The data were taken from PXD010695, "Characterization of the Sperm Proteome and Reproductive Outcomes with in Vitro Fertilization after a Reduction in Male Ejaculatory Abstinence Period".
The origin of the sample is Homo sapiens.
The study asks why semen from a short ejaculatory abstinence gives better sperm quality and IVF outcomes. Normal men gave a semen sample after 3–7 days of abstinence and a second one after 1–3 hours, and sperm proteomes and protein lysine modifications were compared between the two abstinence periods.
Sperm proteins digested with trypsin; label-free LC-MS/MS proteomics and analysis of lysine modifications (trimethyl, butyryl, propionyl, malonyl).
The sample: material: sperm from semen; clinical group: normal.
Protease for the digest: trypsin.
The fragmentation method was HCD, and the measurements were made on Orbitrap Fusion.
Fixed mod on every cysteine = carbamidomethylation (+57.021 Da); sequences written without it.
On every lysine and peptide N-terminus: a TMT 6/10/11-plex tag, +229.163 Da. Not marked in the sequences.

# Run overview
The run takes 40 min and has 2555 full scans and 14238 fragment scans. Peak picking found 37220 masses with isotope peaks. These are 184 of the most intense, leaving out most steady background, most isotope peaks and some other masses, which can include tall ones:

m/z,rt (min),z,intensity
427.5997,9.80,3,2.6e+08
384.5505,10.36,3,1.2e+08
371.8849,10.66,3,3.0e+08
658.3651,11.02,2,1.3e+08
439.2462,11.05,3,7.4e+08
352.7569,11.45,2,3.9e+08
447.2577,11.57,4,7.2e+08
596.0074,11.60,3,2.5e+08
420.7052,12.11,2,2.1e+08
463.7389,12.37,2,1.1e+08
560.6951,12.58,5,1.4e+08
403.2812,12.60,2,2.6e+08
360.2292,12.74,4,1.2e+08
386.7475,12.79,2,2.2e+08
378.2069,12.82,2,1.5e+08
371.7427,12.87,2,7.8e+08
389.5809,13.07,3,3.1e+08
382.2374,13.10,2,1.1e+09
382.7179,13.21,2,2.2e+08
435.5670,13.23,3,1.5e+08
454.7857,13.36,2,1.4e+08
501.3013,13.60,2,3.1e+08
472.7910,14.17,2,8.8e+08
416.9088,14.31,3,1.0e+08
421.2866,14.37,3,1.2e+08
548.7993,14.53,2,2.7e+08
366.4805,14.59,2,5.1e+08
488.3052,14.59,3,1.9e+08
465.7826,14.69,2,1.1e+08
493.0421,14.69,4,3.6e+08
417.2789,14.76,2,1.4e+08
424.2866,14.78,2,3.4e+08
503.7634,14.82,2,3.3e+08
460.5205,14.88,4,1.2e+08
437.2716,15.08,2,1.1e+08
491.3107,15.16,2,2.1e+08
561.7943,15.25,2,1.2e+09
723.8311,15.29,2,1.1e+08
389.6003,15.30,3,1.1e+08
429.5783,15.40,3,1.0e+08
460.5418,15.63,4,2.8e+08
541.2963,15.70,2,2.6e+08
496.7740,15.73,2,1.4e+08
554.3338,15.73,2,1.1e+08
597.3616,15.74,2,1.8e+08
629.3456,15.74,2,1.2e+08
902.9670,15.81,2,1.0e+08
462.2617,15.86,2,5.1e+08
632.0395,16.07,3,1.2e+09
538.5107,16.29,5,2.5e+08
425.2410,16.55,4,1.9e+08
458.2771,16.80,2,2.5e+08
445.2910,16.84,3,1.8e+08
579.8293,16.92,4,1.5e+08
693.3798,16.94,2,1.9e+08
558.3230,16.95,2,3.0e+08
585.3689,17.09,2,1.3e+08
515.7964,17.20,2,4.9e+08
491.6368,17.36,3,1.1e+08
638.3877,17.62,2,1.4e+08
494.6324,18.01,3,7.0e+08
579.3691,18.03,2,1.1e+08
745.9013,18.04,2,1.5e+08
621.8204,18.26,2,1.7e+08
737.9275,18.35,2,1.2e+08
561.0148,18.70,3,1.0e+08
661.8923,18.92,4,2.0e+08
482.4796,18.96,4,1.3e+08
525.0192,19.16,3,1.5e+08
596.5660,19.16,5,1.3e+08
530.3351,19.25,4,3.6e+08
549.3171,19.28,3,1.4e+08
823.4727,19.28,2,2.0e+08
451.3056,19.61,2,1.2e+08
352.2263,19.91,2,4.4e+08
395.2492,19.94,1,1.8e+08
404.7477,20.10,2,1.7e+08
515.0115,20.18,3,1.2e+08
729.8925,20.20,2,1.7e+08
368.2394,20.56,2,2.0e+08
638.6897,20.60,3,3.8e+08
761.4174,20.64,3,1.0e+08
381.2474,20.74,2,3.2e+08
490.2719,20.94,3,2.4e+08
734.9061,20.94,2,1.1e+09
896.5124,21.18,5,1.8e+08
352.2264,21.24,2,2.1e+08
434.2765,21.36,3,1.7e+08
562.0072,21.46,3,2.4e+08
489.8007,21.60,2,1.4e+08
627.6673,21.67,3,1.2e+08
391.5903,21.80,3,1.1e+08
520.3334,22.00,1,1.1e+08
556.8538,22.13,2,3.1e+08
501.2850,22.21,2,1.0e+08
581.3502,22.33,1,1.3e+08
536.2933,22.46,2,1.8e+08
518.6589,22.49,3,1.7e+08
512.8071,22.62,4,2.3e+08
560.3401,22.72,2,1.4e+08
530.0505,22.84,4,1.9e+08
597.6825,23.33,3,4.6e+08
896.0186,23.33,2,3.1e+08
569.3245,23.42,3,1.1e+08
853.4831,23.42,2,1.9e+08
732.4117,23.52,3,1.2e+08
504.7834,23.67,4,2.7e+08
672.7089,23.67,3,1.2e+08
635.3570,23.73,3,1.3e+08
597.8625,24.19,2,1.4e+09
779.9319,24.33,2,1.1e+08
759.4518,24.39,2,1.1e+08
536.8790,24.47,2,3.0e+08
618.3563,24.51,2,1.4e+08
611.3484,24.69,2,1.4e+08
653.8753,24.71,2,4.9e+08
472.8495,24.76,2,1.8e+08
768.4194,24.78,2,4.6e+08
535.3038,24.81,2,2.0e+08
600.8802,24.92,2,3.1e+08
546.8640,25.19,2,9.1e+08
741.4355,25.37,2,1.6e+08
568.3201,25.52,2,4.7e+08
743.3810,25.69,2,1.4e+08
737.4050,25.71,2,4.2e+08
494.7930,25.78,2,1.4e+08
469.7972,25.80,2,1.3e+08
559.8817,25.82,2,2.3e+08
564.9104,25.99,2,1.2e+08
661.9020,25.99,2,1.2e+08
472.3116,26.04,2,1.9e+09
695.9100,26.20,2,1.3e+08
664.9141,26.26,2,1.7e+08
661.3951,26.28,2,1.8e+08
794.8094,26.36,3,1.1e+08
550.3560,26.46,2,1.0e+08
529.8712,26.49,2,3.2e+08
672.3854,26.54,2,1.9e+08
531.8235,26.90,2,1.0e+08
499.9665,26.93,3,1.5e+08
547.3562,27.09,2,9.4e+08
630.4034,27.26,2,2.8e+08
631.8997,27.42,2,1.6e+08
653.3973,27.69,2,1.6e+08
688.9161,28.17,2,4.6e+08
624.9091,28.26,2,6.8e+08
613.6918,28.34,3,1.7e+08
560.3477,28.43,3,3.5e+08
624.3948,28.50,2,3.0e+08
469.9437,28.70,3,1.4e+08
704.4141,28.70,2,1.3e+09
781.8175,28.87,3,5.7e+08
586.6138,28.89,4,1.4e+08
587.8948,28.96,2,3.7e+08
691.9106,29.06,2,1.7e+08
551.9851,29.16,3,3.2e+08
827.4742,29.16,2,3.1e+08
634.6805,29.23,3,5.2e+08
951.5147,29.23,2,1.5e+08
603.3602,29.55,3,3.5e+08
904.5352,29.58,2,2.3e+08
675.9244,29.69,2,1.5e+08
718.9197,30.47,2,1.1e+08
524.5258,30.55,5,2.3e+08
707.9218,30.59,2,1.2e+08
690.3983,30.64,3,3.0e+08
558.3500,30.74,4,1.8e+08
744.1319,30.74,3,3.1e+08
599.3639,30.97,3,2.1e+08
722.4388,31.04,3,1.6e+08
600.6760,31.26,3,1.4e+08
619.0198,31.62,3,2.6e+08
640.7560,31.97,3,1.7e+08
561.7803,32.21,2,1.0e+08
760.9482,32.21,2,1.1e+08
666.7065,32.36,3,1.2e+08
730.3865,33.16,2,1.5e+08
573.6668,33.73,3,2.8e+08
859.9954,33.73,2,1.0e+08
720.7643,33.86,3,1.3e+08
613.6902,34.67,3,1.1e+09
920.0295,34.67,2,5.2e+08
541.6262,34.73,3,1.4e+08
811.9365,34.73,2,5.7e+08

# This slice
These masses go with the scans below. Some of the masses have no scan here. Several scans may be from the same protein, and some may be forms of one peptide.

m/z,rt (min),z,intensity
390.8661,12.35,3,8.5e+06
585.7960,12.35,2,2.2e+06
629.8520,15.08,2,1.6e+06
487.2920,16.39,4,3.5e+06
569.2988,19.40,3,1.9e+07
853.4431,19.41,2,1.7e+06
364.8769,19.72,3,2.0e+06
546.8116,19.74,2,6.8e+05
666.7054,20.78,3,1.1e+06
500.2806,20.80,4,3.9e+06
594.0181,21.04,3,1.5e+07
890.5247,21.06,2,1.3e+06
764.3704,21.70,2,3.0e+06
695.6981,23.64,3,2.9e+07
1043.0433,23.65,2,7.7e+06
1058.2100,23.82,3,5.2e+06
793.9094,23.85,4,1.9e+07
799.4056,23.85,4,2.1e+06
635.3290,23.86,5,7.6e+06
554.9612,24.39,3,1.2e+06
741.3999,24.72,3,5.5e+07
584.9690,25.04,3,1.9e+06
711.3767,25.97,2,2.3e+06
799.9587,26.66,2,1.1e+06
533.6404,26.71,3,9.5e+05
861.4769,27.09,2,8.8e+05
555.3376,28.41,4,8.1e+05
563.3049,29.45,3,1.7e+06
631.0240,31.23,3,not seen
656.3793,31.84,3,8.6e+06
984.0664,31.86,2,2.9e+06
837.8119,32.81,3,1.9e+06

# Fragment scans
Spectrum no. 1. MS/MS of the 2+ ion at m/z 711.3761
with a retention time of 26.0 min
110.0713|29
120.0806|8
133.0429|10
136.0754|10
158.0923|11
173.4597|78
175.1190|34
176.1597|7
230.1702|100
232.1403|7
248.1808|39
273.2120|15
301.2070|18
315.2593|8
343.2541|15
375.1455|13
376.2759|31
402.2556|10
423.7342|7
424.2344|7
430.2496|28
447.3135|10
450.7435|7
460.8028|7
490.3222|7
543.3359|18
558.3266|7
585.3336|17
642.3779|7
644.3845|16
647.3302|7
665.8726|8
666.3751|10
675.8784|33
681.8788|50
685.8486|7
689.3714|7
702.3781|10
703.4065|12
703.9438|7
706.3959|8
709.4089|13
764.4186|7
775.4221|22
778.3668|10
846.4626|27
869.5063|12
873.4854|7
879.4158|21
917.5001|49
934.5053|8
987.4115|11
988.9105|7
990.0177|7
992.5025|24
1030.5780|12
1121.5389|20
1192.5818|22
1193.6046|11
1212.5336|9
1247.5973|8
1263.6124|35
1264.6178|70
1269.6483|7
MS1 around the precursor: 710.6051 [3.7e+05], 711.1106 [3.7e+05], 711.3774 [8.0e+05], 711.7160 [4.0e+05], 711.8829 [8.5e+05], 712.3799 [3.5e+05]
What each peak is:
- y1+, 175.1190
- y2+, 232.1403
- y6+, 647.3302
- y7+, 778.3668
- y8+, 879.4158
- y9+, 992.5025
- y10+, 1121.5389
- b1+, 301.2070
- b2+, 430.2496
- b3+, 543.3359
- b4+, 644.3845
- b5+, 775.4221
- b6+, 846.4626
- b7+, 917.5001
- b8+, 1030.5780
- y1-NH3+, 158.0923
- y3-NH3+, 375.1455
- a1+, 273.2120
- a2+, 402.2556
- parent-H2O++, 702.3781
- imm C(cam), 133.0429
- tag ion, 230.1702
Top hit: AELTMAALCGR (0.99)
Source protein: Protein MON2 homolog (MON2, Q7Z3U7)

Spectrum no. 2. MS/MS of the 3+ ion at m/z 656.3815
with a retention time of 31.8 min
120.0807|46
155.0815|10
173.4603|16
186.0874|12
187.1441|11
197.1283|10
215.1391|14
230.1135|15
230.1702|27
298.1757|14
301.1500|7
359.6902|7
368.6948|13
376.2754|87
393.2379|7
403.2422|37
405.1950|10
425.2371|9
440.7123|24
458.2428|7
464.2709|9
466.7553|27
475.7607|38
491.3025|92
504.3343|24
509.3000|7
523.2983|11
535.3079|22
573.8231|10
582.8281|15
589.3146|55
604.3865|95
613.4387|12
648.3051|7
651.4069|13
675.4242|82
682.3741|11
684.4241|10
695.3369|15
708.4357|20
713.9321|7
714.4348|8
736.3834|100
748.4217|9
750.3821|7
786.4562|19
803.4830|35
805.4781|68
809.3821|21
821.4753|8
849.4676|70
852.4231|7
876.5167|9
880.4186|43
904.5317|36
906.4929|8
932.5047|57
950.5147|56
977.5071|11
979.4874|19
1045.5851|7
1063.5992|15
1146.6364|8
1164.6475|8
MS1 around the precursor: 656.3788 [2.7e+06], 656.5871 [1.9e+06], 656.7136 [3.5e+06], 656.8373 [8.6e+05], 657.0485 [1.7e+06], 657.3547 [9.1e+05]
What each peak is:
- y1+, 376.2754
- y2+, 491.3025
- y3+, 604.3865
- y4+, 675.4242
- y5+, 803.4830
- y6+, 904.5317
- b4+, 589.3146
- b5+, 736.3834
- b6+, 849.4676
- b7+, 950.5147
- b8+, 1063.5992
- b9+, 1164.6475
- y5-NH3+, 786.4562
- y5-H2O++, 393.2379
- b7-H2O+, 932.5047
- b8-H2O+, 1045.5851
- b9-H2O+, 1146.6364
- a6+, 821.4753
- int. LT-CO, 187.1441
- int. LT-H2O, 197.1283
- int. LT, 215.1391
- int. TQ, 230.1135
- int. TQA, 301.1500
- imm F, 120.0807
- tag ion, 230.1702
Top hit: STGNFLTLTQAIDK (0.99)
Source protein: Leucine--tRNA ligase, cytoplasmic (LARS1, Q9P2J5)

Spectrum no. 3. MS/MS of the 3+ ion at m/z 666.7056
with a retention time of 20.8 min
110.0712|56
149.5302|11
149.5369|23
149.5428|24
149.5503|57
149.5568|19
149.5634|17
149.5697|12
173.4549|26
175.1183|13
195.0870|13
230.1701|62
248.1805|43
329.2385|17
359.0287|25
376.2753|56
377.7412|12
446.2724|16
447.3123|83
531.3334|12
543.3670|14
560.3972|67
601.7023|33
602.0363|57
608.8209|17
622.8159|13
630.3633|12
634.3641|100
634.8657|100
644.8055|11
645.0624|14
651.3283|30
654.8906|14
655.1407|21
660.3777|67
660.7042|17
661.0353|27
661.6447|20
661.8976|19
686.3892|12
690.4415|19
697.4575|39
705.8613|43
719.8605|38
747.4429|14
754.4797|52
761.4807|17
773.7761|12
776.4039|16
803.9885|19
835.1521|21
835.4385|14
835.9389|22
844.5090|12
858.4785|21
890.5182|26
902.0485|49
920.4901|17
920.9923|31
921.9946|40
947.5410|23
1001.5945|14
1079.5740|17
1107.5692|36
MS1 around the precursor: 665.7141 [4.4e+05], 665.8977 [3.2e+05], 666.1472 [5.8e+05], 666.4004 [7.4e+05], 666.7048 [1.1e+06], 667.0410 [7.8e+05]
What each peak is:
- y1+, 376.2753
- y2+, 447.3123
- y3+, 560.3972
- y4+, 697.4575
- y5+, 754.4797
- y5++, 377.7412
- y6++, 446.2724
- y13++, 835.4385
- b1+, 329.2385
- b3+, 543.3670
- b4+, 690.4415
- b5+, 761.4807
- b6+, 890.5182
- b7+, 947.5410
- b8+, 1107.5692
- b9++, 622.8159
- b10++, 651.3283
- b11++, 719.8605
- b12++, 776.4039
- a8+, 1079.5740
- parent-H2O+++, 660.7042
- parent-NH3+++, 661.0353
- imm H, 110.0712
- tag ion, 230.1701
- y13++ iso1, 835.9389
Top hit: VTIFAEGCHGHLAK (0.99)
Source protein: Electron transfer flavoprotein-ubiquinone oxidoreductase, mitochondrial (ETFDH, Q16134)

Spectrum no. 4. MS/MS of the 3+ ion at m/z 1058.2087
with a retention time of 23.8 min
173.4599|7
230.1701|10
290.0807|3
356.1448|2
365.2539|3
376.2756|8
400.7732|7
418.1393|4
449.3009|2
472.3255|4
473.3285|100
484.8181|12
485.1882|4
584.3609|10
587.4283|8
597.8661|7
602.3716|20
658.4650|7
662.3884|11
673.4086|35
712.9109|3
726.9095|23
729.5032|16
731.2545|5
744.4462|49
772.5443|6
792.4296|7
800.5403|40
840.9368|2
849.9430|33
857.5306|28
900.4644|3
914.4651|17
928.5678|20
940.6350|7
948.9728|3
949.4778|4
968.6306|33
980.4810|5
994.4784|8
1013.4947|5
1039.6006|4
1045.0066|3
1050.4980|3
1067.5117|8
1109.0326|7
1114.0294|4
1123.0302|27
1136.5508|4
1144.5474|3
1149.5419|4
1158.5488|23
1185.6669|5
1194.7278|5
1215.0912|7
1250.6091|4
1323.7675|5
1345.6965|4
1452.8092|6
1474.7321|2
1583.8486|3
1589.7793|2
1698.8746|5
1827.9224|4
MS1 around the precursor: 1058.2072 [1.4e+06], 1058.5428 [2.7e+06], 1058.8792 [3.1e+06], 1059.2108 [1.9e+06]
What each peak is:
- y1+, 376.2756
- y2+, 473.3285
- y3+, 602.3716
- y4+, 673.4086
- y5+, 744.4462
- y6+, 857.5306
- y7+, 928.5678
- y9+, 1185.6669
- y10+, 1345.6965
- y11+, 1474.7321
- y12+, 1589.7793
- b1+, 587.4283
- b2+, 658.4650
- b3+, 729.5032
- b3++, 365.2539
- b4+, 800.5403
- b4++, 400.7732
- b5++, 449.3009
- b6+, 968.6306
- b6++, 484.8181
- b8+, 1194.7278
- b8++, 597.8661
- b9+, 1323.7675
- b9++, 662.3884
- b10+, 1452.8092
- b10++, 726.9095
- b11+, 1583.8486
- b11++, 792.4296
- b12+, 1698.8746
- b12++, 849.9430
- b13+, 1827.9224
- b13++, 914.4651
- b14++, 994.4784
- b16++, 1123.0302
- b17++, 1158.5488
- b18++, 1215.0912
- b19++, 1250.6091
- y3-H2O+, 584.3609
- y8-NH3+, 1039.6006
- b12-H2O++, 840.9368
- b16-H2O++, 1114.0294
- b17-H2O++, 1149.5419
- a4+, 772.5443
- a6+, 940.6350
- int. EC, 290.0807
- int. PEE, 356.1448
- int. CEQ, 418.1393
- int. PEEE, 485.1882
- int. PEEEMD, 731.2545
- tag ion, 230.1701
Top hit: KAAAPAPEEEMDECEQALAAEPK (0.99)
Source protein: Elongation factor 1-gamma (EEF1G, P26641)

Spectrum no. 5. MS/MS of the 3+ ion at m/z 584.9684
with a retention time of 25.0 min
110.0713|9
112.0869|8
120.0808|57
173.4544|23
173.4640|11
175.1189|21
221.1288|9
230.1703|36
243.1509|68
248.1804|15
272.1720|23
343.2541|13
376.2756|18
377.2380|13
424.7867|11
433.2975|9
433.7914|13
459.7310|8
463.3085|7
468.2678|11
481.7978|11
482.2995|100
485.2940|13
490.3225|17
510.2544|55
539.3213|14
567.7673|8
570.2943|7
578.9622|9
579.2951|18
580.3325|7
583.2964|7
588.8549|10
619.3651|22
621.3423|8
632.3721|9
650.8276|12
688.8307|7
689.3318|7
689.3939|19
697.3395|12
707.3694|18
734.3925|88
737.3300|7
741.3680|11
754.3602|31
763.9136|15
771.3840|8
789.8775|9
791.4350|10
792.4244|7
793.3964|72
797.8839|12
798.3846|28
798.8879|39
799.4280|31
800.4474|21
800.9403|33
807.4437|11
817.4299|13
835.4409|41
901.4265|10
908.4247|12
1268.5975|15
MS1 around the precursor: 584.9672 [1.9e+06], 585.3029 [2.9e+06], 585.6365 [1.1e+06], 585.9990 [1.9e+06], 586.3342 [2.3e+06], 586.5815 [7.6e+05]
What each peak is:
- y1+, 175.1189
- y2+, 272.1720
- y4+, 485.2940
- y4++, 243.1509
- y7+, 771.3840
- y8++, 459.7310
- y9++, 510.2544
- y10++, 567.7673
- y12++, 688.8307
- b1+, 377.2380
- b2+, 490.3225
- b3+, 619.3651
- b4+, 734.3925
- b5+, 835.4409
- b9+, 1268.5975
- b11++, 741.3680
- y4-NH3+, 468.2678
- y5-NH3+, 583.2964
- y6-NH3+, 697.3395
- y7-NH3+, 754.3602
- y8-NH3+, 901.4265
- b5-H2O+, 817.4299
- a5+, 807.4437
- parent-H2O+++, 578.9622
- parent-NH3+++, 579.2951
- imm R-NH3, 112.0869
- imm F, 120.0808
- tag ion, 230.1703
- y12++ iso1, 689.3318
Top hit: FLEDTFGNDGRPR (0.99)
Source protein: Lysosomal alpha-mannosidase (MAN2B1, O00754)

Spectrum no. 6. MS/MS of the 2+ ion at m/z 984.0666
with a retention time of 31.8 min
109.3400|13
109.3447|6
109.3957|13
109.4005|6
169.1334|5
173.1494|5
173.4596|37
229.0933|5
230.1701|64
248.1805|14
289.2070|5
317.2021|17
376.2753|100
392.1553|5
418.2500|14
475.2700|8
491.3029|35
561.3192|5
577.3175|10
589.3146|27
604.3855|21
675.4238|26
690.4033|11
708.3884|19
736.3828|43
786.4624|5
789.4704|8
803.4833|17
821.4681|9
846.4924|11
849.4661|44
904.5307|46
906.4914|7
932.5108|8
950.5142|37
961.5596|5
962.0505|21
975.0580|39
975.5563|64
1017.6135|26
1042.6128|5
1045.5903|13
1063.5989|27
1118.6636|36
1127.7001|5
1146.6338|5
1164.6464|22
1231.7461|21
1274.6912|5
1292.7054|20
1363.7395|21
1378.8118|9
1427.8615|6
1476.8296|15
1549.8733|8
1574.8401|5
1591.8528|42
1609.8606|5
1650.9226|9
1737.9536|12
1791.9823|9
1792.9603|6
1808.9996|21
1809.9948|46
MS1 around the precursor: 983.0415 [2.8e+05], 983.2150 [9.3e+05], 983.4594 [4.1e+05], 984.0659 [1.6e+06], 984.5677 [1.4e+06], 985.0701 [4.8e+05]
The same neutral mass as scan 2, at another charge and at about the same time. Recurring here: that scan's b8+, b9+, y1+, y2+, y3+, y4+, y5+ and y6+.
What each peak is:
- y1+, 376.2753
- y2+, 491.3029
- y3+, 604.3855
- y4+, 675.4238
- y5+, 803.4833
- y6+, 904.5307
- y7+, 1017.6135
- y8+, 1118.6636
- y9+, 1231.7461
- y10+, 1378.8118
- y12+, 1549.8733
- y13+, 1650.9226
- b1+, 317.2021
- b2+, 418.2500
- b3+, 475.2700
- b4+, 589.3146
- b5+, 736.3828
- b6+, 849.4661
- b7+, 950.5142
- b8+, 1063.5989
- b9+, 1164.6464
- b10+, 1292.7054
- b11+, 1363.7395
- b12+, 1476.8296
- b13+, 1591.8528
- y5-NH3+, 786.4624
- b7-H2O+, 932.5108
- b8-H2O+, 1045.5903
- b9-H2O+, 1146.6338
- b10-H2O+, 1274.6912
- b13-NH3+, 1574.8401
- a1+, 289.2070
- a4+, 561.3192
- a5+, 708.3884
- a6+, 821.4681
- parent-H2O++, 975.0580
- parent-NH3++, 975.5563
- tag ion, 230.1701
Top hit: STGNFLTLTQAIDK (0.99)
Source protein: Leucine--tRNA ligase, cytoplasmic (LARS1, Q9P2J5)

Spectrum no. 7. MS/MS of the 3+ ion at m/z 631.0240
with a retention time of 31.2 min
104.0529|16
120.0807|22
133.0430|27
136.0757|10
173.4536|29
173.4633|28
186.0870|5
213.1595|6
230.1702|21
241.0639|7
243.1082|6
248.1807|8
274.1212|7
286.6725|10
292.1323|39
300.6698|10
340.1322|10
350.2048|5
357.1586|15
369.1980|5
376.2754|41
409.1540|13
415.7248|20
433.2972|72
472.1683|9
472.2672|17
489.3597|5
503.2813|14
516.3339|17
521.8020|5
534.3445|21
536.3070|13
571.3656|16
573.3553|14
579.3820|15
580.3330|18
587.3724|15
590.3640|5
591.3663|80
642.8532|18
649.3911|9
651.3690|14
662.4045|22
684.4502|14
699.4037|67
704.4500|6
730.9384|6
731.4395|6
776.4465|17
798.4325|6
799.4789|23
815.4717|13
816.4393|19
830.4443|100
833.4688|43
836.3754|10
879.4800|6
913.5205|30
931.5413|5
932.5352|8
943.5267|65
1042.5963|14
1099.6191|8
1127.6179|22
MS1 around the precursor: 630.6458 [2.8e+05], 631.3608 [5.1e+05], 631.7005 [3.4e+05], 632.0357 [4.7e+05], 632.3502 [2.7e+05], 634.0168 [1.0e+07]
What each peak is:
- y1+, 376.2754
- y2+, 433.2972
- y3+, 580.3330
- y4+, 651.3690
- y6+, 879.4800
- b3+, 571.3656
- b4+, 684.4502
- b5+, 799.4789
- b6+, 913.5205
- b8+, 1127.6179
- y3-CH4SO+, 516.3339
- y4-CH4SO+, 587.3724
- a8+, 1099.6191
- imm M, 104.0529
- tag ion, 230.1702
Top hit: ILDIDNVDLAM[Oxidation]GK (0.98)
Source protein: Mitochondrial import inner membrane translocase subunit TIM44 (TIMM44, O43615)
Probable second peptide in the scan: SWPVM[Oxidation]LVGNAGTGK, 3+, precursor 631.02. Ions: b2+ 503.2813, y3+ 534.3445, y4+ 591.3663, y5+ 662.4045, b4+ 699.4037, y6+ 776.4465, y7+ 833.4688, y8+ 932.5352

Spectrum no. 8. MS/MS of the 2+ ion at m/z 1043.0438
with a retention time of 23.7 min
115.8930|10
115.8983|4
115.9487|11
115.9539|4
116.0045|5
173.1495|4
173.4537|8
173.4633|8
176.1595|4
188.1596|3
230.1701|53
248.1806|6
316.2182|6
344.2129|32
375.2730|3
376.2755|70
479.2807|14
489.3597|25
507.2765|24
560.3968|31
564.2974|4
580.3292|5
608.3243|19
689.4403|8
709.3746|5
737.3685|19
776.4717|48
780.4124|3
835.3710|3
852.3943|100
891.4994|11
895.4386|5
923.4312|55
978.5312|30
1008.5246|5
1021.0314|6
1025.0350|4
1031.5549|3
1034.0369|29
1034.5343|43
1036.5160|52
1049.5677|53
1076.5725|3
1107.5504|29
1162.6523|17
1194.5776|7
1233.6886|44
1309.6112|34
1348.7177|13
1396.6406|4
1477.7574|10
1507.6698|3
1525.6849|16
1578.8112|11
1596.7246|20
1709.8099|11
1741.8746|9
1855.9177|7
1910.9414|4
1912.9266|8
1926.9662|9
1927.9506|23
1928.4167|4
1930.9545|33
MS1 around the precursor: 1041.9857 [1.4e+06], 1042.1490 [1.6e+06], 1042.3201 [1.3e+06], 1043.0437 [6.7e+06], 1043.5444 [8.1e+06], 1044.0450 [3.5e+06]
What each peak is:
- y1+, 376.2755
- y2+, 489.3597
- y3+, 560.3968
- y4+, 689.4403
- y5+, 776.4717
- y6+, 891.4994
- y7+, 978.5312
- y8+, 1049.5677
- y9+, 1162.6523
- y10+, 1233.6886
- y11+, 1348.7177
- y12+, 1477.7574
- y13+, 1578.8112
- y14+, 1741.8746
- b1+, 344.2129
- b2+, 507.2765
- b3+, 608.3243
- b4+, 737.3685
- b5+, 852.3943
- b6+, 923.4312
- b7+, 1036.5160
- b8+, 1107.5504
- b9+, 1194.5776
- b10+, 1309.6112
- b11+, 1396.6406
- b12+, 1525.6849
- b13+, 1596.7246
- b14+, 1709.8099
- y8-H2O+, 1031.5549
- b5-NH3+, 835.3710
- b12-H2O+, 1507.6698
- a1+, 316.2182
- a2+, 479.2807
- a3+, 580.3292
- a4+, 709.3746
- a6+, 895.4386
- a7+, 1008.5246
- parent-H2O++, 1034.0369
- parent-NH3++, 1034.5343
- tag ion, 230.1701
Top hit: NYTEDAIASDSEAIK (0.99)
Source protein: Proteasome subunit alpha-type 8 (PSMA8, Q8TAA3)

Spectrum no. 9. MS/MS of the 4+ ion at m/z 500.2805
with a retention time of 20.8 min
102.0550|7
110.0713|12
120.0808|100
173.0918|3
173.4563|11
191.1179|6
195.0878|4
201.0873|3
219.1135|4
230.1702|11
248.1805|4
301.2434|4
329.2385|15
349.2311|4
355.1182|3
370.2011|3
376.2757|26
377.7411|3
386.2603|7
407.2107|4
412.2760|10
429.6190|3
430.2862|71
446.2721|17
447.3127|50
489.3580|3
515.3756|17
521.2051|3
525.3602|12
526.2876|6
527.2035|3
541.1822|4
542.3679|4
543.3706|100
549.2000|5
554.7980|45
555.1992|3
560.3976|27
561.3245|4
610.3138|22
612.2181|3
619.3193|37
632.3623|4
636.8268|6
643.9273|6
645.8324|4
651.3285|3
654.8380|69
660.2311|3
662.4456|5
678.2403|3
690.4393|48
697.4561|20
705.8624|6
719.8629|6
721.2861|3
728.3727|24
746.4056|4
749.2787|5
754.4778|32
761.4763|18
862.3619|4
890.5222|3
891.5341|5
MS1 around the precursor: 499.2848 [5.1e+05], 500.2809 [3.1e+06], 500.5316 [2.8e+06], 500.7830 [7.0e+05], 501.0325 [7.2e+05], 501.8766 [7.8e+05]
Same neutral mass as scan 3, in a different charge state and at about the same time. The peaks in common include scan 3's b11++, y1+, y2+, y3+, y4+, y5+, y5++ and y6++.
What each peak is:
- y1+, 376.2757
- y2+, 447.3127
- y3+, 560.3976
- y4+, 697.4561
- y4++, 349.2311
- y5+, 754.4778
- y5++, 377.7411
- y6+, 891.5341
- y6++, 446.2721
- y7++, 526.2876
- y8++, 554.7980
- y8+++, 370.2011
- y9++, 619.3193
- y10++, 654.8380
- y11++, 728.3727
- b1+, 329.2385
- b2+, 430.2862
- b3+, 543.3706
- b4+, 690.4393
- b5+, 761.4763
- b6+, 890.5222
- b10++, 651.3285
- b11++, 719.8629
- y9-H2O++, 610.3138
- y10-H2O++, 645.8324
- b2-H2O+, 412.2760
- b3-H2O+, 525.3602
- a1+, 301.2434
- a3+, 515.3756
- a4+, 662.4456
- int. AE-CO, 173.0918
- int. FA-CO, 191.1179
- int. HG, 195.0878
- int. AE, 201.0873
- int. FA, 219.1135
- int. GCH, 355.1182
- imm E, 102.0550
- imm H, 110.0713
- imm F, 120.0808
- tag ion, 230.1702
Top hit: VTIFAEGCHGHLAK (0.99)
Source protein: Electron transfer flavoprotein-ubiquinone oxidoreductase, mitochondrial (ETFDH, Q16134)

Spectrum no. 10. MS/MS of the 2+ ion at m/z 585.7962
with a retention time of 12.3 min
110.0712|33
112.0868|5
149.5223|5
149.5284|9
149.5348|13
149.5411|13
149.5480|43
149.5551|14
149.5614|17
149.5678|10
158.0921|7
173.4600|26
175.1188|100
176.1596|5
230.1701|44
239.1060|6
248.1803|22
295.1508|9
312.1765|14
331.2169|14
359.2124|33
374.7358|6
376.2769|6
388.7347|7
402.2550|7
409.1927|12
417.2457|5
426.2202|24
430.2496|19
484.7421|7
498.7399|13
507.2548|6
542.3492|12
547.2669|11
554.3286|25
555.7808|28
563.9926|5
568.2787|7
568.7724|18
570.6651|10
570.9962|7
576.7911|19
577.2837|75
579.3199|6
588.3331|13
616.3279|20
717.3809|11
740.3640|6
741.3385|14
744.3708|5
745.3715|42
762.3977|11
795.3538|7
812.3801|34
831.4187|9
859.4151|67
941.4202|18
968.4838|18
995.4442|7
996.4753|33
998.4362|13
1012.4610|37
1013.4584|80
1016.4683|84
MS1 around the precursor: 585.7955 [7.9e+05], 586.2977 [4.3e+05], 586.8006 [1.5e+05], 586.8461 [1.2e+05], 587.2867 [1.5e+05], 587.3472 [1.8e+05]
What each peak is:
- y1+, 175.1188
- y2+, 312.1765
- y3+, 426.2202
- y5+, 741.3385
- y6+, 812.3801
- b1+, 359.2124
- b2+, 430.2496
- b3+, 616.3279
- b4+, 745.3715
- b5+, 859.4151
- b6+, 996.4753
- b6++, 498.7399
- y1-NH3+, 158.0921
- y2-NH3+, 295.1508
- y3-NH3+, 409.1927
- y6-NH3+, 795.3538
- a1+, 331.2169
- a2+, 402.2550
- a3+, 588.3331
- a4+, 717.3809
- a5+, 831.4187
- a6+, 968.4838
- parent-H2O++, 576.7911
- parent-NH3++, 577.2837
- imm H, 110.0712
- imm R-NH3, 112.0868
- tag ion, 230.1701
Top hit: EAWENHR (0.99)
Source protein: Ubiquitin carboxyl-terminal hydrolase 4 (USP4, Q13107)

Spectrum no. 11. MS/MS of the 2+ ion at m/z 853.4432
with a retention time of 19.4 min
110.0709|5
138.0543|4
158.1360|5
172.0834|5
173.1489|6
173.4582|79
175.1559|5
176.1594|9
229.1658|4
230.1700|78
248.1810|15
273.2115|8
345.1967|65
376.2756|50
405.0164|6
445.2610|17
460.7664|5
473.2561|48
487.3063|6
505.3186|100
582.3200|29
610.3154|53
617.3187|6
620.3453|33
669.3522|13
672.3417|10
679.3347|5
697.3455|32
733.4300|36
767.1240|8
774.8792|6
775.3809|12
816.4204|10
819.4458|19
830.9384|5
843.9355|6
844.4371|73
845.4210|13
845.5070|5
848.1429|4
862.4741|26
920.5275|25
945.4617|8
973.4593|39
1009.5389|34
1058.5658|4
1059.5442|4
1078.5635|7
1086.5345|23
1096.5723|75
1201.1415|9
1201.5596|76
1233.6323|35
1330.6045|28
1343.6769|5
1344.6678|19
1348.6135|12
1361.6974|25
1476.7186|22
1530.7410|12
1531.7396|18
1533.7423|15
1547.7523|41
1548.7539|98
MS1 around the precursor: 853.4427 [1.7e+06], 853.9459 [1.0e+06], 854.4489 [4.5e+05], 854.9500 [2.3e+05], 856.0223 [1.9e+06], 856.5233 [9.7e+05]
What each peak is:
- y1+, 376.2756
- y2+, 505.3186
- y3+, 620.3453
- y4+, 733.4300
- y5+, 862.4741
- y6+, 1009.5389
- y7+, 1096.5723
- y8+, 1233.6323
- y8++, 617.3187
- y9+, 1361.6974
- b1+, 345.1967
- b2+, 473.2561
- b3+, 610.3154
- b4+, 697.3455
- b6+, 973.4593
- b7+, 1086.5345
- b8+, 1201.5596
- b9+, 1330.6045
- y2-H2O+, 487.3063
- y7-H2O+, 1078.5635
- y9-H2O+, 1343.6769
- y9-NH3+, 1344.6678
- y9-H2O++, 672.3417
- b4-H2O+, 679.3347
- a2+, 445.2610
- a3+, 582.3200
- a4+, 669.3522
- a6+, 945.4617
- parent-H2O++, 844.4371
- imm H, 110.0709
- tag ion, 230.1700
Top hit: DQHSFELDEK (0.99)
Source protein: Atlastin-3 (ATL3, Q6DD88)

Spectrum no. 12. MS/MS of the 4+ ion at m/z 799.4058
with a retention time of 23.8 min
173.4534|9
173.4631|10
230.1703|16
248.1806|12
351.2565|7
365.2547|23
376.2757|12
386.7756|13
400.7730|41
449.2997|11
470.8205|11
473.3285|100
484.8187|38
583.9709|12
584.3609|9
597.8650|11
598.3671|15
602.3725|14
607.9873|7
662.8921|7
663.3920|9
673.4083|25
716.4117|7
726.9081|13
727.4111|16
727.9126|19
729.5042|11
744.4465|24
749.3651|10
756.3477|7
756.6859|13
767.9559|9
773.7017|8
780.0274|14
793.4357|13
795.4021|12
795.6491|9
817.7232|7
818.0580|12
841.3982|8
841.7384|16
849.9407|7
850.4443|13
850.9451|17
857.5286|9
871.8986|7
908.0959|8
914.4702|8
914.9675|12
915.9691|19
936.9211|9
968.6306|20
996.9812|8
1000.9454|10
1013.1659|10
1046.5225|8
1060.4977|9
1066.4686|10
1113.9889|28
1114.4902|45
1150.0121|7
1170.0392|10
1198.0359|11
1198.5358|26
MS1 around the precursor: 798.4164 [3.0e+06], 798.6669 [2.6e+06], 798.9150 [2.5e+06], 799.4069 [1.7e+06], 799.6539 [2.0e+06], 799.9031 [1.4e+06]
Compared with scan 4, this peptide measures about 21.99 Da heavier. The peaks in common include that scan's b12++, b13++, y1+, y2+, y3+, y4+, y5+ and y6+.
What each peak is:
- y1+, 376.2757
- y2+, 473.3285
- y3+, 602.3725
- y4+, 673.4083
- y5+, 744.4465
- y6+, 857.5286
- y13++, 871.8986
- y15++, 1000.9454
- y17++, 1113.9889
- y19++, 1198.0359
- b3+, 729.5042
- b3++, 365.2547
- b4++, 400.7730
- b5++, 449.2997
- b6+, 968.6306
- b6++, 484.8187
- b8++, 597.8650
- b10++, 726.9081
- b12++, 849.9407
- b13++, 914.4702
- y3-H2O+, 584.3609
- tag ion, 230.1703
- b8++ iso1, 598.3671
- b10++ iso1, 727.4111
- b10++ iso2, 727.9126
- b12++ iso1, 850.4443
- b12++ iso2, 850.9451
- b13++ iso1, 914.9675
- y17++ iso1, 1114.4902
- y19++ iso1, 1198.5358
Top hit: KAAAPAPEEEMDECEQALAAEPK + a sodium ion in place of a proton (+21.982 Da) (site open) (0.90)
Source protein: Elongation factor 1-gamma (EEF1G, P26641)

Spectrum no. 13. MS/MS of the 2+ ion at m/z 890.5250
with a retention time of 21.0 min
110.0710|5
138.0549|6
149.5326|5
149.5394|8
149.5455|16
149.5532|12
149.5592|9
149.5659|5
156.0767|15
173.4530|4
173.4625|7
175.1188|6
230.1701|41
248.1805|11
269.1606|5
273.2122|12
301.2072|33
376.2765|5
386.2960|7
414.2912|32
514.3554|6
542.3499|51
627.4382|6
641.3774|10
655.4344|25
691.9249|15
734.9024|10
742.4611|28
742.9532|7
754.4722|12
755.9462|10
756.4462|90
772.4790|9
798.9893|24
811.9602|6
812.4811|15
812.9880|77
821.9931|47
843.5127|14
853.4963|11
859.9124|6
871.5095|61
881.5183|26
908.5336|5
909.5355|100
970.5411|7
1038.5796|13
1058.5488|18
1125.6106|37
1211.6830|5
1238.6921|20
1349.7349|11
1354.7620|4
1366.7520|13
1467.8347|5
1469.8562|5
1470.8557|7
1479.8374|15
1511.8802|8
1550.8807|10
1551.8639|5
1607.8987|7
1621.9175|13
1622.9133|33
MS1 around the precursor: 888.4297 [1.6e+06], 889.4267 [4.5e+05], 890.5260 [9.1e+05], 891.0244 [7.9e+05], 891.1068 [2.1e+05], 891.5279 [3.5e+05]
What each peak is:
- y1+, 156.0767
- y2+, 269.1606
- y5+, 812.4811
- y6+, 909.5355
- y7+, 1038.5796
- y8+, 1125.6106
- y9+, 1238.6921
- y10+, 1366.7520
- y11+, 1479.8374
- b1+, 301.2072
- b2+, 414.2912
- b3+, 542.3499
- b4+, 655.4344
- b5+, 742.4611
- b6+, 871.5095
- b9++, 691.9249
- b10+, 1511.8802
- b10++, 756.4462
- b11++, 812.9880
- y10-NH3+, 1349.7349
- b6-H2O+, 853.4963
- a1+, 273.2122
- a2+, 386.2960
- a3+, 514.3554
- a4+, 627.4382
- a6+, 843.5127
- parent-H2O++, 881.5183
- int. EPGK, 641.3774
- imm H, 110.0710
- tag ion, 230.1701
Top hit: ALQLSEPGKEIH (0.99)
Source protein: Transmembrane protein 126A (TMEM126A, Q9H061)

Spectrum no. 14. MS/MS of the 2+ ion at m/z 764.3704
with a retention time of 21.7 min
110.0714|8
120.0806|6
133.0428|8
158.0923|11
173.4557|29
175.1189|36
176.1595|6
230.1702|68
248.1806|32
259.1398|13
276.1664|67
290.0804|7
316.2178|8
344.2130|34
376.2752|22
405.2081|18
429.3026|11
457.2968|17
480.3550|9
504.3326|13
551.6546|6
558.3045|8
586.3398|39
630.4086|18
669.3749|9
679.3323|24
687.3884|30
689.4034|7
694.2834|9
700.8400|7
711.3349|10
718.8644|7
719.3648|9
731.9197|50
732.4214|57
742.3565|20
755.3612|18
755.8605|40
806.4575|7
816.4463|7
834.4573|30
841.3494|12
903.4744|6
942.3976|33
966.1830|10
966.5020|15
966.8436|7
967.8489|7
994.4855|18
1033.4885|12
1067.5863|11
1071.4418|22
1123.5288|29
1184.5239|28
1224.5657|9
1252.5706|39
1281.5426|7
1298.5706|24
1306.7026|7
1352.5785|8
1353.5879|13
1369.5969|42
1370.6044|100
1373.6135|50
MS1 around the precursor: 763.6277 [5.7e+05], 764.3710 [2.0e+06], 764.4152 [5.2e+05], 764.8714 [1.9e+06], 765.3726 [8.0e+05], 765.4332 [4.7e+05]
What each peak is:
- y1+, 175.1189
- y2+, 276.1664
- y3+, 405.2081
- y5+, 694.2834
- y6+, 841.3494
- y7+, 942.3976
- y8+, 1071.4418
- y9+, 1184.5239
- b1+, 344.2130
- b2+, 457.2968
- b3+, 586.3398
- b4+, 687.3884
- b5+, 834.4573
- b6+, 994.4855
- b7+, 1123.5288
- b8+, 1252.5706
- y1-NH3+, 158.0923
- y2-NH3+, 259.1398
- b4-H2O+, 669.3749
- b5-H2O+, 816.4463
- a1+, 316.2178
- a2+, 429.3026
- a5+, 806.4575
- parent-H2O++, 755.3612
- parent-NH3++, 755.8605
- int. CE, 290.0804
- imm F, 120.0806
- imm C(cam), 133.0428
- tag ion, 230.1702
Top hit: NLETFCEETR (0.99)
Source protein: Leucine--tRNA ligase, cytoplasmic (LARS1, Q9P2J5)

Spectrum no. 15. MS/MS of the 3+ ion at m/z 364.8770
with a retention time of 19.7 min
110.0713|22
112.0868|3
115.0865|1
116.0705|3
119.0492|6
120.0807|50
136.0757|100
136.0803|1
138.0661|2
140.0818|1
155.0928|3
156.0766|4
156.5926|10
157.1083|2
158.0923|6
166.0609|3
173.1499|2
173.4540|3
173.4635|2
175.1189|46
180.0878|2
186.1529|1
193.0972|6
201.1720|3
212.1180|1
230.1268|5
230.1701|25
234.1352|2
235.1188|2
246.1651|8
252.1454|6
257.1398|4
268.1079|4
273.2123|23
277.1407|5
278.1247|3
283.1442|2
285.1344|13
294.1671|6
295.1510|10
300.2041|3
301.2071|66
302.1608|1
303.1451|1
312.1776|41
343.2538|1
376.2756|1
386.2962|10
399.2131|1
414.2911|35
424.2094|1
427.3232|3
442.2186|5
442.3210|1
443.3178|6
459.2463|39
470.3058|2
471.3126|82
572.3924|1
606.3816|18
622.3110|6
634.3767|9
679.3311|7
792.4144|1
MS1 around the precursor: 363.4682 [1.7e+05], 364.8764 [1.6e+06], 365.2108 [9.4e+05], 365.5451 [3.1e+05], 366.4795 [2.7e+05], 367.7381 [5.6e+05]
What each peak is:
- y1+, 175.1189
- y2+, 312.1776
- y2++, 156.5926
- y3+, 459.2463
- y3++, 230.1268
- y4+, 622.3110
- y5+, 679.3311
- y6+, 792.4144
- b1+, 301.2071
- b2+, 414.2911
- b3+, 471.3126
- b4+, 634.3767
- y1-H2O+, 157.1083
- y1-NH3+, 158.0923
- y2-H2O+, 294.1671
- y2-NH3+, 295.1510
- y3-NH3+, 442.2186
- y4-NH3++, 303.1451
- a1+, 273.2123
- a2+, 386.2962
- a3+, 443.3178
- a4+, 606.3816
- int. FH-CO, 257.1398
- int. FH, 285.1344
- imm H, 110.0713
- imm R-NH3, 112.0868
- imm F, 120.0807
- imm Y, 136.0757
- tag ion, 230.1701
Top hit: ALGYFHR (0.99)
Source protein: Regulator of microtubule dynamics protein 1 (RMDN1, Q96DB5)

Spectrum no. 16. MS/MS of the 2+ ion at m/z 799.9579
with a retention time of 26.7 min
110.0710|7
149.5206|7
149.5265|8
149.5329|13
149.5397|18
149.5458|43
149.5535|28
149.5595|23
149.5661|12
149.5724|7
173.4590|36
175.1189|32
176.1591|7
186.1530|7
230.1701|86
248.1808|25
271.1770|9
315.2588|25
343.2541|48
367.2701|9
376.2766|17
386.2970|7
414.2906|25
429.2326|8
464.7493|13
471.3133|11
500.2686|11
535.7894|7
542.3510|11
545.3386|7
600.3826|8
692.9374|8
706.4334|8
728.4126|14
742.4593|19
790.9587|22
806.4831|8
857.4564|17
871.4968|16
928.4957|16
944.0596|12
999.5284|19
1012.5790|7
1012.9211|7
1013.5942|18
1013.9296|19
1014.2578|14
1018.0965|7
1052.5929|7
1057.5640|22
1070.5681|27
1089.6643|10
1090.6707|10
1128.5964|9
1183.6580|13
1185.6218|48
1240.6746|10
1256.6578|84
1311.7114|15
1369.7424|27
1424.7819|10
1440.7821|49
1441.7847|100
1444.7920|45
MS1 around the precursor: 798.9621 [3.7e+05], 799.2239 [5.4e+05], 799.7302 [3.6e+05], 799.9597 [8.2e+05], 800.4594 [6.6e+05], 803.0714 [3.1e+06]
What each peak is:
- y1+, 175.1189
- y6+, 600.3826
- y8+, 742.4593
- y9+, 871.4968
- y11+, 1057.5640
- y12+, 1128.5964
- y13+, 1185.6218
- y14+, 1256.6578
- b1+, 343.2541
- b2+, 414.2906
- b3+, 471.3133
- b4+, 542.3510
- b6+, 728.4126
- b7+, 857.4564
- b8+, 928.4957
- b9+, 999.5284
- b10+, 1070.5681
- b11+, 1183.6580
- b12+, 1240.6746
- b13+, 1311.7114
- b14+, 1424.7819
- y2-NH3+, 271.1770
- a1+, 315.2588
- a2+, 386.2970
- parent-H2O++, 790.9587
- tag ion, 230.1701
Top hit: LAGAGEEAAAIGALR (0.99)
Source protein: Leukocyte receptor cluster member 9 (LENG9, Q96B70)

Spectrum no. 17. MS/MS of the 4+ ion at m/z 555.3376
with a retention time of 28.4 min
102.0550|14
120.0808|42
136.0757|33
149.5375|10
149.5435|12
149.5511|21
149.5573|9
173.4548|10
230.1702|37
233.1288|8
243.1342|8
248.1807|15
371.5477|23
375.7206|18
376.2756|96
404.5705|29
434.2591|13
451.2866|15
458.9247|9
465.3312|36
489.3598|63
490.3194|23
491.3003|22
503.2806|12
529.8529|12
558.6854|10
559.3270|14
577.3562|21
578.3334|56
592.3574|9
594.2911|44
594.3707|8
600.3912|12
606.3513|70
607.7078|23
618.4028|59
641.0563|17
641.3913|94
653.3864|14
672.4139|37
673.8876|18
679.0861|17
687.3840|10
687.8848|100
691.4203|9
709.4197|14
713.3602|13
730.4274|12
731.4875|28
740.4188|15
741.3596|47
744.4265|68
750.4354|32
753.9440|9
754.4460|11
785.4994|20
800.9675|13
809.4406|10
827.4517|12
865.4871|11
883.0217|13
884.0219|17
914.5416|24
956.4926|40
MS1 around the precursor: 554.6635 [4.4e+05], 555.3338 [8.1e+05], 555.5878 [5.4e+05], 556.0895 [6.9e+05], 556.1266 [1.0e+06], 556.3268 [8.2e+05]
What each peak is:
- y1+, 376.2756
- y2+, 489.3598
- y3+, 618.4028
- y4+, 731.4875
- b5+++, 371.5477
- b6++, 606.3513
- b6+++, 404.5705
- b7++, 687.8848
- b7+++, 458.9247
- b8++, 744.4265
- b9++, 800.9675
- b10++, 865.4871
- y3-H2O+, 600.3912
- imm E, 102.0550
- imm Y, 136.0757
- tag ion, 230.1702
Top hit: HCKVEVYLLELK (0.99)
Source protein: Ubiquitin carboxyl-terminal hydrolase 4 (USP4, Q13107)

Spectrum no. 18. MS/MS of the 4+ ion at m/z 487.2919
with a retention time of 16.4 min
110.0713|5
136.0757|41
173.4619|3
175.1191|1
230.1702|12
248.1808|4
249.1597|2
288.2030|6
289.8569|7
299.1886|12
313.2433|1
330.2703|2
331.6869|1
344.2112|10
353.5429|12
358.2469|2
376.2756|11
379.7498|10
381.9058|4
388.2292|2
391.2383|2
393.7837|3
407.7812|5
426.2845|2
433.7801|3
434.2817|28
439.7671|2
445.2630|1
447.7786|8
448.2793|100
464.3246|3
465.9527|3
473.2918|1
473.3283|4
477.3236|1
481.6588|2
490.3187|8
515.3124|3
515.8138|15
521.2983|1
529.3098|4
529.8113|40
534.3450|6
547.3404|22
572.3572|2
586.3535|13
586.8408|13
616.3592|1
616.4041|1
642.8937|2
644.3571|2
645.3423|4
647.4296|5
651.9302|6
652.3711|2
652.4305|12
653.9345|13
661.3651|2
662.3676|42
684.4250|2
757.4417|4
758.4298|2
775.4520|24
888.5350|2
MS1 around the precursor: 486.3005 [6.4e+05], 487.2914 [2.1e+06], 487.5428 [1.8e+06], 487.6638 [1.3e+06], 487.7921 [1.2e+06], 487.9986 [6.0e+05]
What each peak is:
- y1+, 376.2756
- y2+, 490.3187
- y3+, 547.3404
- y4+, 662.3676
- y4++, 331.6869
- y5+, 775.4520
- y5++, 388.2292
- y6+, 888.5350
- b3++, 379.7498
- b4++, 448.2793
- b4+++, 299.1886
- b5++, 529.8113
- b5+++, 353.5429
- b6++, 586.3535
- b6+++, 391.2383
- b7++, 642.8937
- y2-NH3+, 473.2918
- y4-H2O+, 644.3571
- y4-NH3+, 645.3423
- y5-NH3+, 758.4298
- b4-NH3++, 439.7671
- b5-NH3++, 521.2983
- imm H, 110.0713
- imm Y, 136.0757
- tag ion, 230.1702
Top hit: KGNHYILN[Deamidated]GNK (0.99)
Source protein: Isovaleryl-CoA dehydrogenase, mitochondrial (IVD, P26440)

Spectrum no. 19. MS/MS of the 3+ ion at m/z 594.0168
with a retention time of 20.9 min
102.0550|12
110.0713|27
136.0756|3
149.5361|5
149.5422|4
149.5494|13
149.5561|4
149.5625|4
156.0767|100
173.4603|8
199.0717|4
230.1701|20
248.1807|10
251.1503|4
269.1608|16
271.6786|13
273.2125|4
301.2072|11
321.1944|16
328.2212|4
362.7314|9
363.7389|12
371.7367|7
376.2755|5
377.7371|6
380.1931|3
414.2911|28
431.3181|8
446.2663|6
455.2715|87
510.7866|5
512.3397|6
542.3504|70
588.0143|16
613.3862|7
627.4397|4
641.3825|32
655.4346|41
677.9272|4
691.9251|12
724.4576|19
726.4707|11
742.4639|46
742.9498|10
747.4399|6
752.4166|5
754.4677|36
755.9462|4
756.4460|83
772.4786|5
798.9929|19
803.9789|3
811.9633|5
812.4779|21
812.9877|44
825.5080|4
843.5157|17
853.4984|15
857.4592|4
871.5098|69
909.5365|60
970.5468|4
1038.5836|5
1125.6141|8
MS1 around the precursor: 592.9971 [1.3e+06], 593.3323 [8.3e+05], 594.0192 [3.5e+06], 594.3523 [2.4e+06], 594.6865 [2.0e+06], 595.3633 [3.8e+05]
Same neutral mass as scan 13, at another charge and at about the same time. Shared peaks include that scan's b10++, b11++, y1+, y2+, y5+, y6+, y7+ and y8+.
What each peak is:
- y1+, 156.0767
- y2+, 269.1608
- y5+, 812.4779
- y6+, 909.5365
- y6++, 455.2715
- y7+, 1038.5836
- y8+, 1125.6141
- b1+, 301.2072
- b2+, 414.2911
- b3+, 542.3504
- b4+, 655.4346
- b5+, 742.4639
- b6+, 871.5098
- b9++, 691.9251
- b10++, 756.4460
- b11++, 812.9877
- y2-H2O+, 251.1503
- y3-H2O+, 380.1931
- y6-H2O++, 446.2663
- y7-H2O++, 510.7866
- b5-H2O+, 724.4576
- b6-H2O+, 853.4984
- b10-H2O++, 747.4399
- b11-H2O++, 803.9789
- a1+, 273.2125
- a4+, 627.4397
- a6+, 843.5157
- parent-H2O+++, 588.0143
- int. PGK, 512.3397
- int. EPGK, 641.3825
- int. PGKEI, 754.4677
- imm E, 102.0550
- imm H, 110.0713
- tag ion, 230.1701
Top hit: ALQLSEPGKEIH (0.99)
Source protein: Transmembrane protein 126A (TMEM126A, Q9H061)

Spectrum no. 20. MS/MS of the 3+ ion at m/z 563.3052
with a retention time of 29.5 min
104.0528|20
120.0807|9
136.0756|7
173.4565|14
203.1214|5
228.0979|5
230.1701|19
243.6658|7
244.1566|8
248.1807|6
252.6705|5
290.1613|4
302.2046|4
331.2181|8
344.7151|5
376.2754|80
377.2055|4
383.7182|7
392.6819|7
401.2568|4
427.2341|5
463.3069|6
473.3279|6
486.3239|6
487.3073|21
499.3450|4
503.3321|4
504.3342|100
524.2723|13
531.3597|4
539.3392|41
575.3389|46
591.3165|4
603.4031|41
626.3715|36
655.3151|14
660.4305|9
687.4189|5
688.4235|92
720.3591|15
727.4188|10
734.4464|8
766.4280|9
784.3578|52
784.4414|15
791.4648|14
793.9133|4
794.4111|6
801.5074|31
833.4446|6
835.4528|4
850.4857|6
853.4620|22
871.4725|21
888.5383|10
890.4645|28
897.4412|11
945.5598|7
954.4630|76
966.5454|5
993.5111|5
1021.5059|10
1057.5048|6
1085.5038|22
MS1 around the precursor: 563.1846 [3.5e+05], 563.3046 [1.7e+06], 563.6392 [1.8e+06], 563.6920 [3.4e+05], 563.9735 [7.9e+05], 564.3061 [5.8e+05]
What each peak is:
- y1+, 376.2754
- y2+, 504.3342
- y2++, 252.6705
- y3+, 603.4031
- y3++, 302.2046
- y4+, 734.4464
- y5+, 791.4648
- b1+, 377.2055
- b2+, 524.2723
- b3+, 655.3151
- b4+, 784.3578
- b5+, 897.4412
- b6+, 954.4630
- b7+, 1085.5038
- y2-H2O+, 486.3239
- y2-NH3+, 487.3073
- y2-NH3++, 244.1566
- b3-CH4SO+, 591.3165
- b4-CH4SO+, 720.3591
- b5-CH4SO+, 833.4446
- b6-CH4SO+, 890.4645
- b7-CH4SO+, 1021.5059
- a7+, 1057.5048
- imm M, 104.0528
- imm F, 120.0807
- tag ion, 230.1701
Top hit: M[Oxidation]FMELGMVQK (0.99)
Source protein: Dual 3',5'-cyclic-AMP and -GMP phosphodiesterase 11A (PDE11A, Q9HCR9)

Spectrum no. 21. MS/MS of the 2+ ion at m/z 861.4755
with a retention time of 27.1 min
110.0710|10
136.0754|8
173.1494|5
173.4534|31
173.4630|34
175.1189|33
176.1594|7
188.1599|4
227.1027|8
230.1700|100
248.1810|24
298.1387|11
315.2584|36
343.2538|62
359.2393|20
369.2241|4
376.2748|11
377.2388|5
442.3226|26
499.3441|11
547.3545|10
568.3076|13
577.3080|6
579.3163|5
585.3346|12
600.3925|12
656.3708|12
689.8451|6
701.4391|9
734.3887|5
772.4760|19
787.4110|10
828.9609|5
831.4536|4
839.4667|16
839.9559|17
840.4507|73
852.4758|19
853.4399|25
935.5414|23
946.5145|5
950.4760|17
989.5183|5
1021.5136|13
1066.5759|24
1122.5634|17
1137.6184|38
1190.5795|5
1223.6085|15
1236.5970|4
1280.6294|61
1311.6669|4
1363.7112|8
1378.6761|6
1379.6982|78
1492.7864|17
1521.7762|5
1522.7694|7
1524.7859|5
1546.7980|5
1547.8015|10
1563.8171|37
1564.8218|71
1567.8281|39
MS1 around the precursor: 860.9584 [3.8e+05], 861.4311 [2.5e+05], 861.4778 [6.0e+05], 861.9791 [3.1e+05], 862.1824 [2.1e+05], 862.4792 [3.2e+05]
What each peak is:
- y1+, 175.1189
- y3+, 359.2393
- y5+, 585.3346
- y6+, 656.3708
- y7+, 787.4110
- y8+, 950.4760
- y9+, 1021.5136
- y10+, 1122.5634
- y11+, 1223.6085
- y12+, 1280.6294
- y13+, 1379.6982
- b1+, 343.2538
- b2+, 442.3226
- b3+, 499.3441
- b4+, 600.3925
- b5+, 701.4391
- b6+, 772.4760
- b7+, 935.5414
- b8+, 1066.5759
- b9+, 1137.6184
- b11+, 1363.7112
- y5-NH3+, 568.3076
- a1+, 315.2584
- parent-H2O++, 852.4758
- int. PE, 227.1027
- int. APE, 298.1387
- imm Y, 136.0754
- tag ion, 230.1700
Top hit: IVGTTAYMAPEALR (0.99)
Source protein: Interleukin-1 receptor-associated kinase 4 (IRAK4, Q9NWZ3)

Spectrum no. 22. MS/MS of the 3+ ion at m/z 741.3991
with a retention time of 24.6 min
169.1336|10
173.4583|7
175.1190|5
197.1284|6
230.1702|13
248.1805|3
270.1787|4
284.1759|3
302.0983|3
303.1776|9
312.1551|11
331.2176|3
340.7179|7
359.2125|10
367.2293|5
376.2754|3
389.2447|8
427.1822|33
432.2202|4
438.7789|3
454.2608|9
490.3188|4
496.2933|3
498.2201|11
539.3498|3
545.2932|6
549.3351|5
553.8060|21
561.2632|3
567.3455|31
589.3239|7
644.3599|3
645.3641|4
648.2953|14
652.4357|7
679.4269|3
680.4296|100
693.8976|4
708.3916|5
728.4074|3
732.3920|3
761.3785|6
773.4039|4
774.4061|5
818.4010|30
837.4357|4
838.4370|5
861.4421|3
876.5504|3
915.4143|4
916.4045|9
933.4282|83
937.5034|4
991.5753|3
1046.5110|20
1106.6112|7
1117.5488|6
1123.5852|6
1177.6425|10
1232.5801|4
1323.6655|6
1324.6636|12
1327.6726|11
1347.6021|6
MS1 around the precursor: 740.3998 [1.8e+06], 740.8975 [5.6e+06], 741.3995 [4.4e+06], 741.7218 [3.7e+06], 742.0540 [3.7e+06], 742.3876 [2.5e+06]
What each peak is:
- y1+, 175.1190
- y2+, 303.1776
- y3+, 432.2202
- y4+, 561.2632
- y5+, 648.2953
- y6+, 761.3785
- y7+, 818.4010
- b1+, 367.2293
- b2+, 454.2608
- b3+, 567.3455
- b3++, 284.1759
- b4+, 680.4296
- b4++, 340.7179
- b5++, 389.2447
- b6+, 876.5504
- b6++, 438.7789
- b7+, 991.5753
- b7++, 496.2933
- b8+, 1106.6112
- b8++, 553.8060
- b9+, 1177.6425
- b9++, 589.3239
- y8-NH3+, 915.4143
- b3-H2O+, 549.3351
- a3+, 539.3498
- a4+, 652.4357
- int. PV-CO, 169.1336
- int. PV, 197.1284
- int. DDA, 302.0983
- int. PVD, 312.1551
- int. PVDD, 427.1822
- int. PVDDA, 498.2201
- tag ion, 230.1702
Top hit: HSLLPVDDAINGLSEEQR (0.90)
Source protein: Isovaleryl-CoA dehydrogenase, mitochondrial (IVD, P26440)

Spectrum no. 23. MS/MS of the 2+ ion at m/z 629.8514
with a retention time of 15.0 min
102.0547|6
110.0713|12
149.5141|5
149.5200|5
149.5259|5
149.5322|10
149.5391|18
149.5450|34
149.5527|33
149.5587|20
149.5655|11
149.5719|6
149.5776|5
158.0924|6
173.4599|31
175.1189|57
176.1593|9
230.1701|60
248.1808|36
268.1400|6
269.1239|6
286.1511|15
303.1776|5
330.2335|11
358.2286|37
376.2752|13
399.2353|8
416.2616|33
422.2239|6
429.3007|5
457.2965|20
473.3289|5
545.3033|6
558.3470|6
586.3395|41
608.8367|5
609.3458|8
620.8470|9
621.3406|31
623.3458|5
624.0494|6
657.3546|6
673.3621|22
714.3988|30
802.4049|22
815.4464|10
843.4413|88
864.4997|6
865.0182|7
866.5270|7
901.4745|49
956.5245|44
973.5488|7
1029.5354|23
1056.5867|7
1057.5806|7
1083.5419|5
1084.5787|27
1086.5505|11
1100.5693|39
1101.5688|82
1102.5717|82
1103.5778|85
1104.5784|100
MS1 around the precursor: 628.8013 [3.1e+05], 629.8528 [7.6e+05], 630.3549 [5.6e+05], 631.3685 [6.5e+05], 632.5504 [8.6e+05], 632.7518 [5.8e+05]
What each peak is:
- y1+, 175.1189
- y2+, 303.1776
- y3+, 416.2616
- y4+, 545.3033
- y5+, 673.3621
- y6+, 802.4049
- y7+, 901.4745
- b1+, 358.2286
- b2+, 457.2965
- b3+, 586.3395
- b4+, 714.3988
- b5+, 843.4413
- b6+, 956.5245
- b7+, 1084.5787
- y1-NH3+, 158.0924
- y2-NH3+, 286.1511
- y3-NH3+, 399.2353
- a1+, 330.2335
- a2+, 429.3007
- a3+, 558.3470
- a5+, 815.4464
- a7+, 1056.5867
- parent-H2O++, 620.8470
- parent-NH3++, 621.3406
- imm E, 102.0547
- tag ion, 230.1701
- a7+ iso1, 1057.5806
Top hit: QVEQELQR (0.99)
Source protein: Cilia- and flagella-associated protein 99 (CFAP99, D6REC4)

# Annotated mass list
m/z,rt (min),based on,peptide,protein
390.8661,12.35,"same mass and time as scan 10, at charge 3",EAWENHR,USP4
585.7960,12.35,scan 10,EAWENHR,USP4
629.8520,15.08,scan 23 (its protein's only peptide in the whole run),QVEQELQR,CFAP99 (rests on one peptide)
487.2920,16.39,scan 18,KGNHYILN[Deamidated]GNK,IVD
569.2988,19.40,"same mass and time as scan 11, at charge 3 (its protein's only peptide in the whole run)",DQHSFELDEK,ATL3 (rests on one peptide)
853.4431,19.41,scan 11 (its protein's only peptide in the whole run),DQHSFELDEK,ATL3 (rests on one peptide)
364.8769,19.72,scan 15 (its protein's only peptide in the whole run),ALGYFHR,RMDN1 (rests on one peptide)
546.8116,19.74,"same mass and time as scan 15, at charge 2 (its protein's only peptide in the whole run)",ALGYFHR,RMDN1 (rests on one peptide)
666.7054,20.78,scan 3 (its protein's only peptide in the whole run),VTIFAEGCHGHLAK,ETFDH (rests on one peptide)
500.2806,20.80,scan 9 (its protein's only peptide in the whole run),VTIFAEGCHGHLAK,ETFDH (rests on one peptide)
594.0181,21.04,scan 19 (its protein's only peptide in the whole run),ALQLSEPGKEIH,TMEM126A (rests on one peptide)
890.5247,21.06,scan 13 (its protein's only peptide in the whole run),ALQLSEPGKEIH,TMEM126A (rests on one peptide)
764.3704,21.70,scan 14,NLETFCEETR,LARS1
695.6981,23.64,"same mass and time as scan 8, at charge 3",NYTEDAIASDSEAIK,PSMA8
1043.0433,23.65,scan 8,NYTEDAIASDSEAIK,PSMA8
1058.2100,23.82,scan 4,KAAAPAPEEEMDECEQALAAEPK,EEF1G
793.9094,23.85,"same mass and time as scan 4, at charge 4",KAAAPAPEEEMDECEQALAAEPK,EEF1G
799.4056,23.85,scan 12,"KAAAPAPEEEMDECEQALAAEPK plus a sodium ion in place of a proton (+21.982 Da), site not determined",EEF1G
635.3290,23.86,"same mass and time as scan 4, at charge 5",KAAAPAPEEEMDECEQALAAEPK,EEF1G
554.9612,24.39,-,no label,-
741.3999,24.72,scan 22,HSLLPVDDAINGLSEEQR,IVD
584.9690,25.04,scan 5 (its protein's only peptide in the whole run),FLEDTFGNDGRPR,MAN2B1 (rests on one peptide)
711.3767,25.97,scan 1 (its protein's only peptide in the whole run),AELTMAALCGR,MON2 (rests on one peptide)
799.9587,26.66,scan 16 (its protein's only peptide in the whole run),LAGAGEEAAAIGALR,LENG9 (rests on one peptide)
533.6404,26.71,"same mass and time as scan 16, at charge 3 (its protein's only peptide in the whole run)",LAGAGEEAAAIGALR,LENG9 (rests on one peptide)
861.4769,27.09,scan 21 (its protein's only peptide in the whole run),IVGTTAYMAPEALR,IRAK4 (rests on one peptide)
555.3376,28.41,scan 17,HCKVEVYLLELK,USP4
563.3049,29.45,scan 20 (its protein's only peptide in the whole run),M[Oxidation]FMELGMVQK,PDE11A (rests on one peptide)
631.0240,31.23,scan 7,ILDIDNVDLAM[Oxidation]GK,TIMM44
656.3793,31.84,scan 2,STGNFLTLTQAIDK,LARS1
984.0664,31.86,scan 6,STGNFLTLTQAIDK,LARS1
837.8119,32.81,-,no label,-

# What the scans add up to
- Scans 2, 6 and 14: 2 peptides of Leucine--tRNA ligase, cytoplasmic (LARS1, Q9P2J5). These scans cover residues 549-558 and 720-733 of its 1176 residues.
- Scans 10 and 17: 2 peptides of Ubiquitin carboxyl-terminal hydrolase 4 (USP4, Q13107). These scans cover residues 130-141 and 434-440 of its 963 residues.
- Scans 18 and 22: 2 peptides of Isovaleryl-CoA dehydrogenase, mitochondrial (IVD, P26440). These scans cover residues 33-50 and 186-196 of its 426 residues.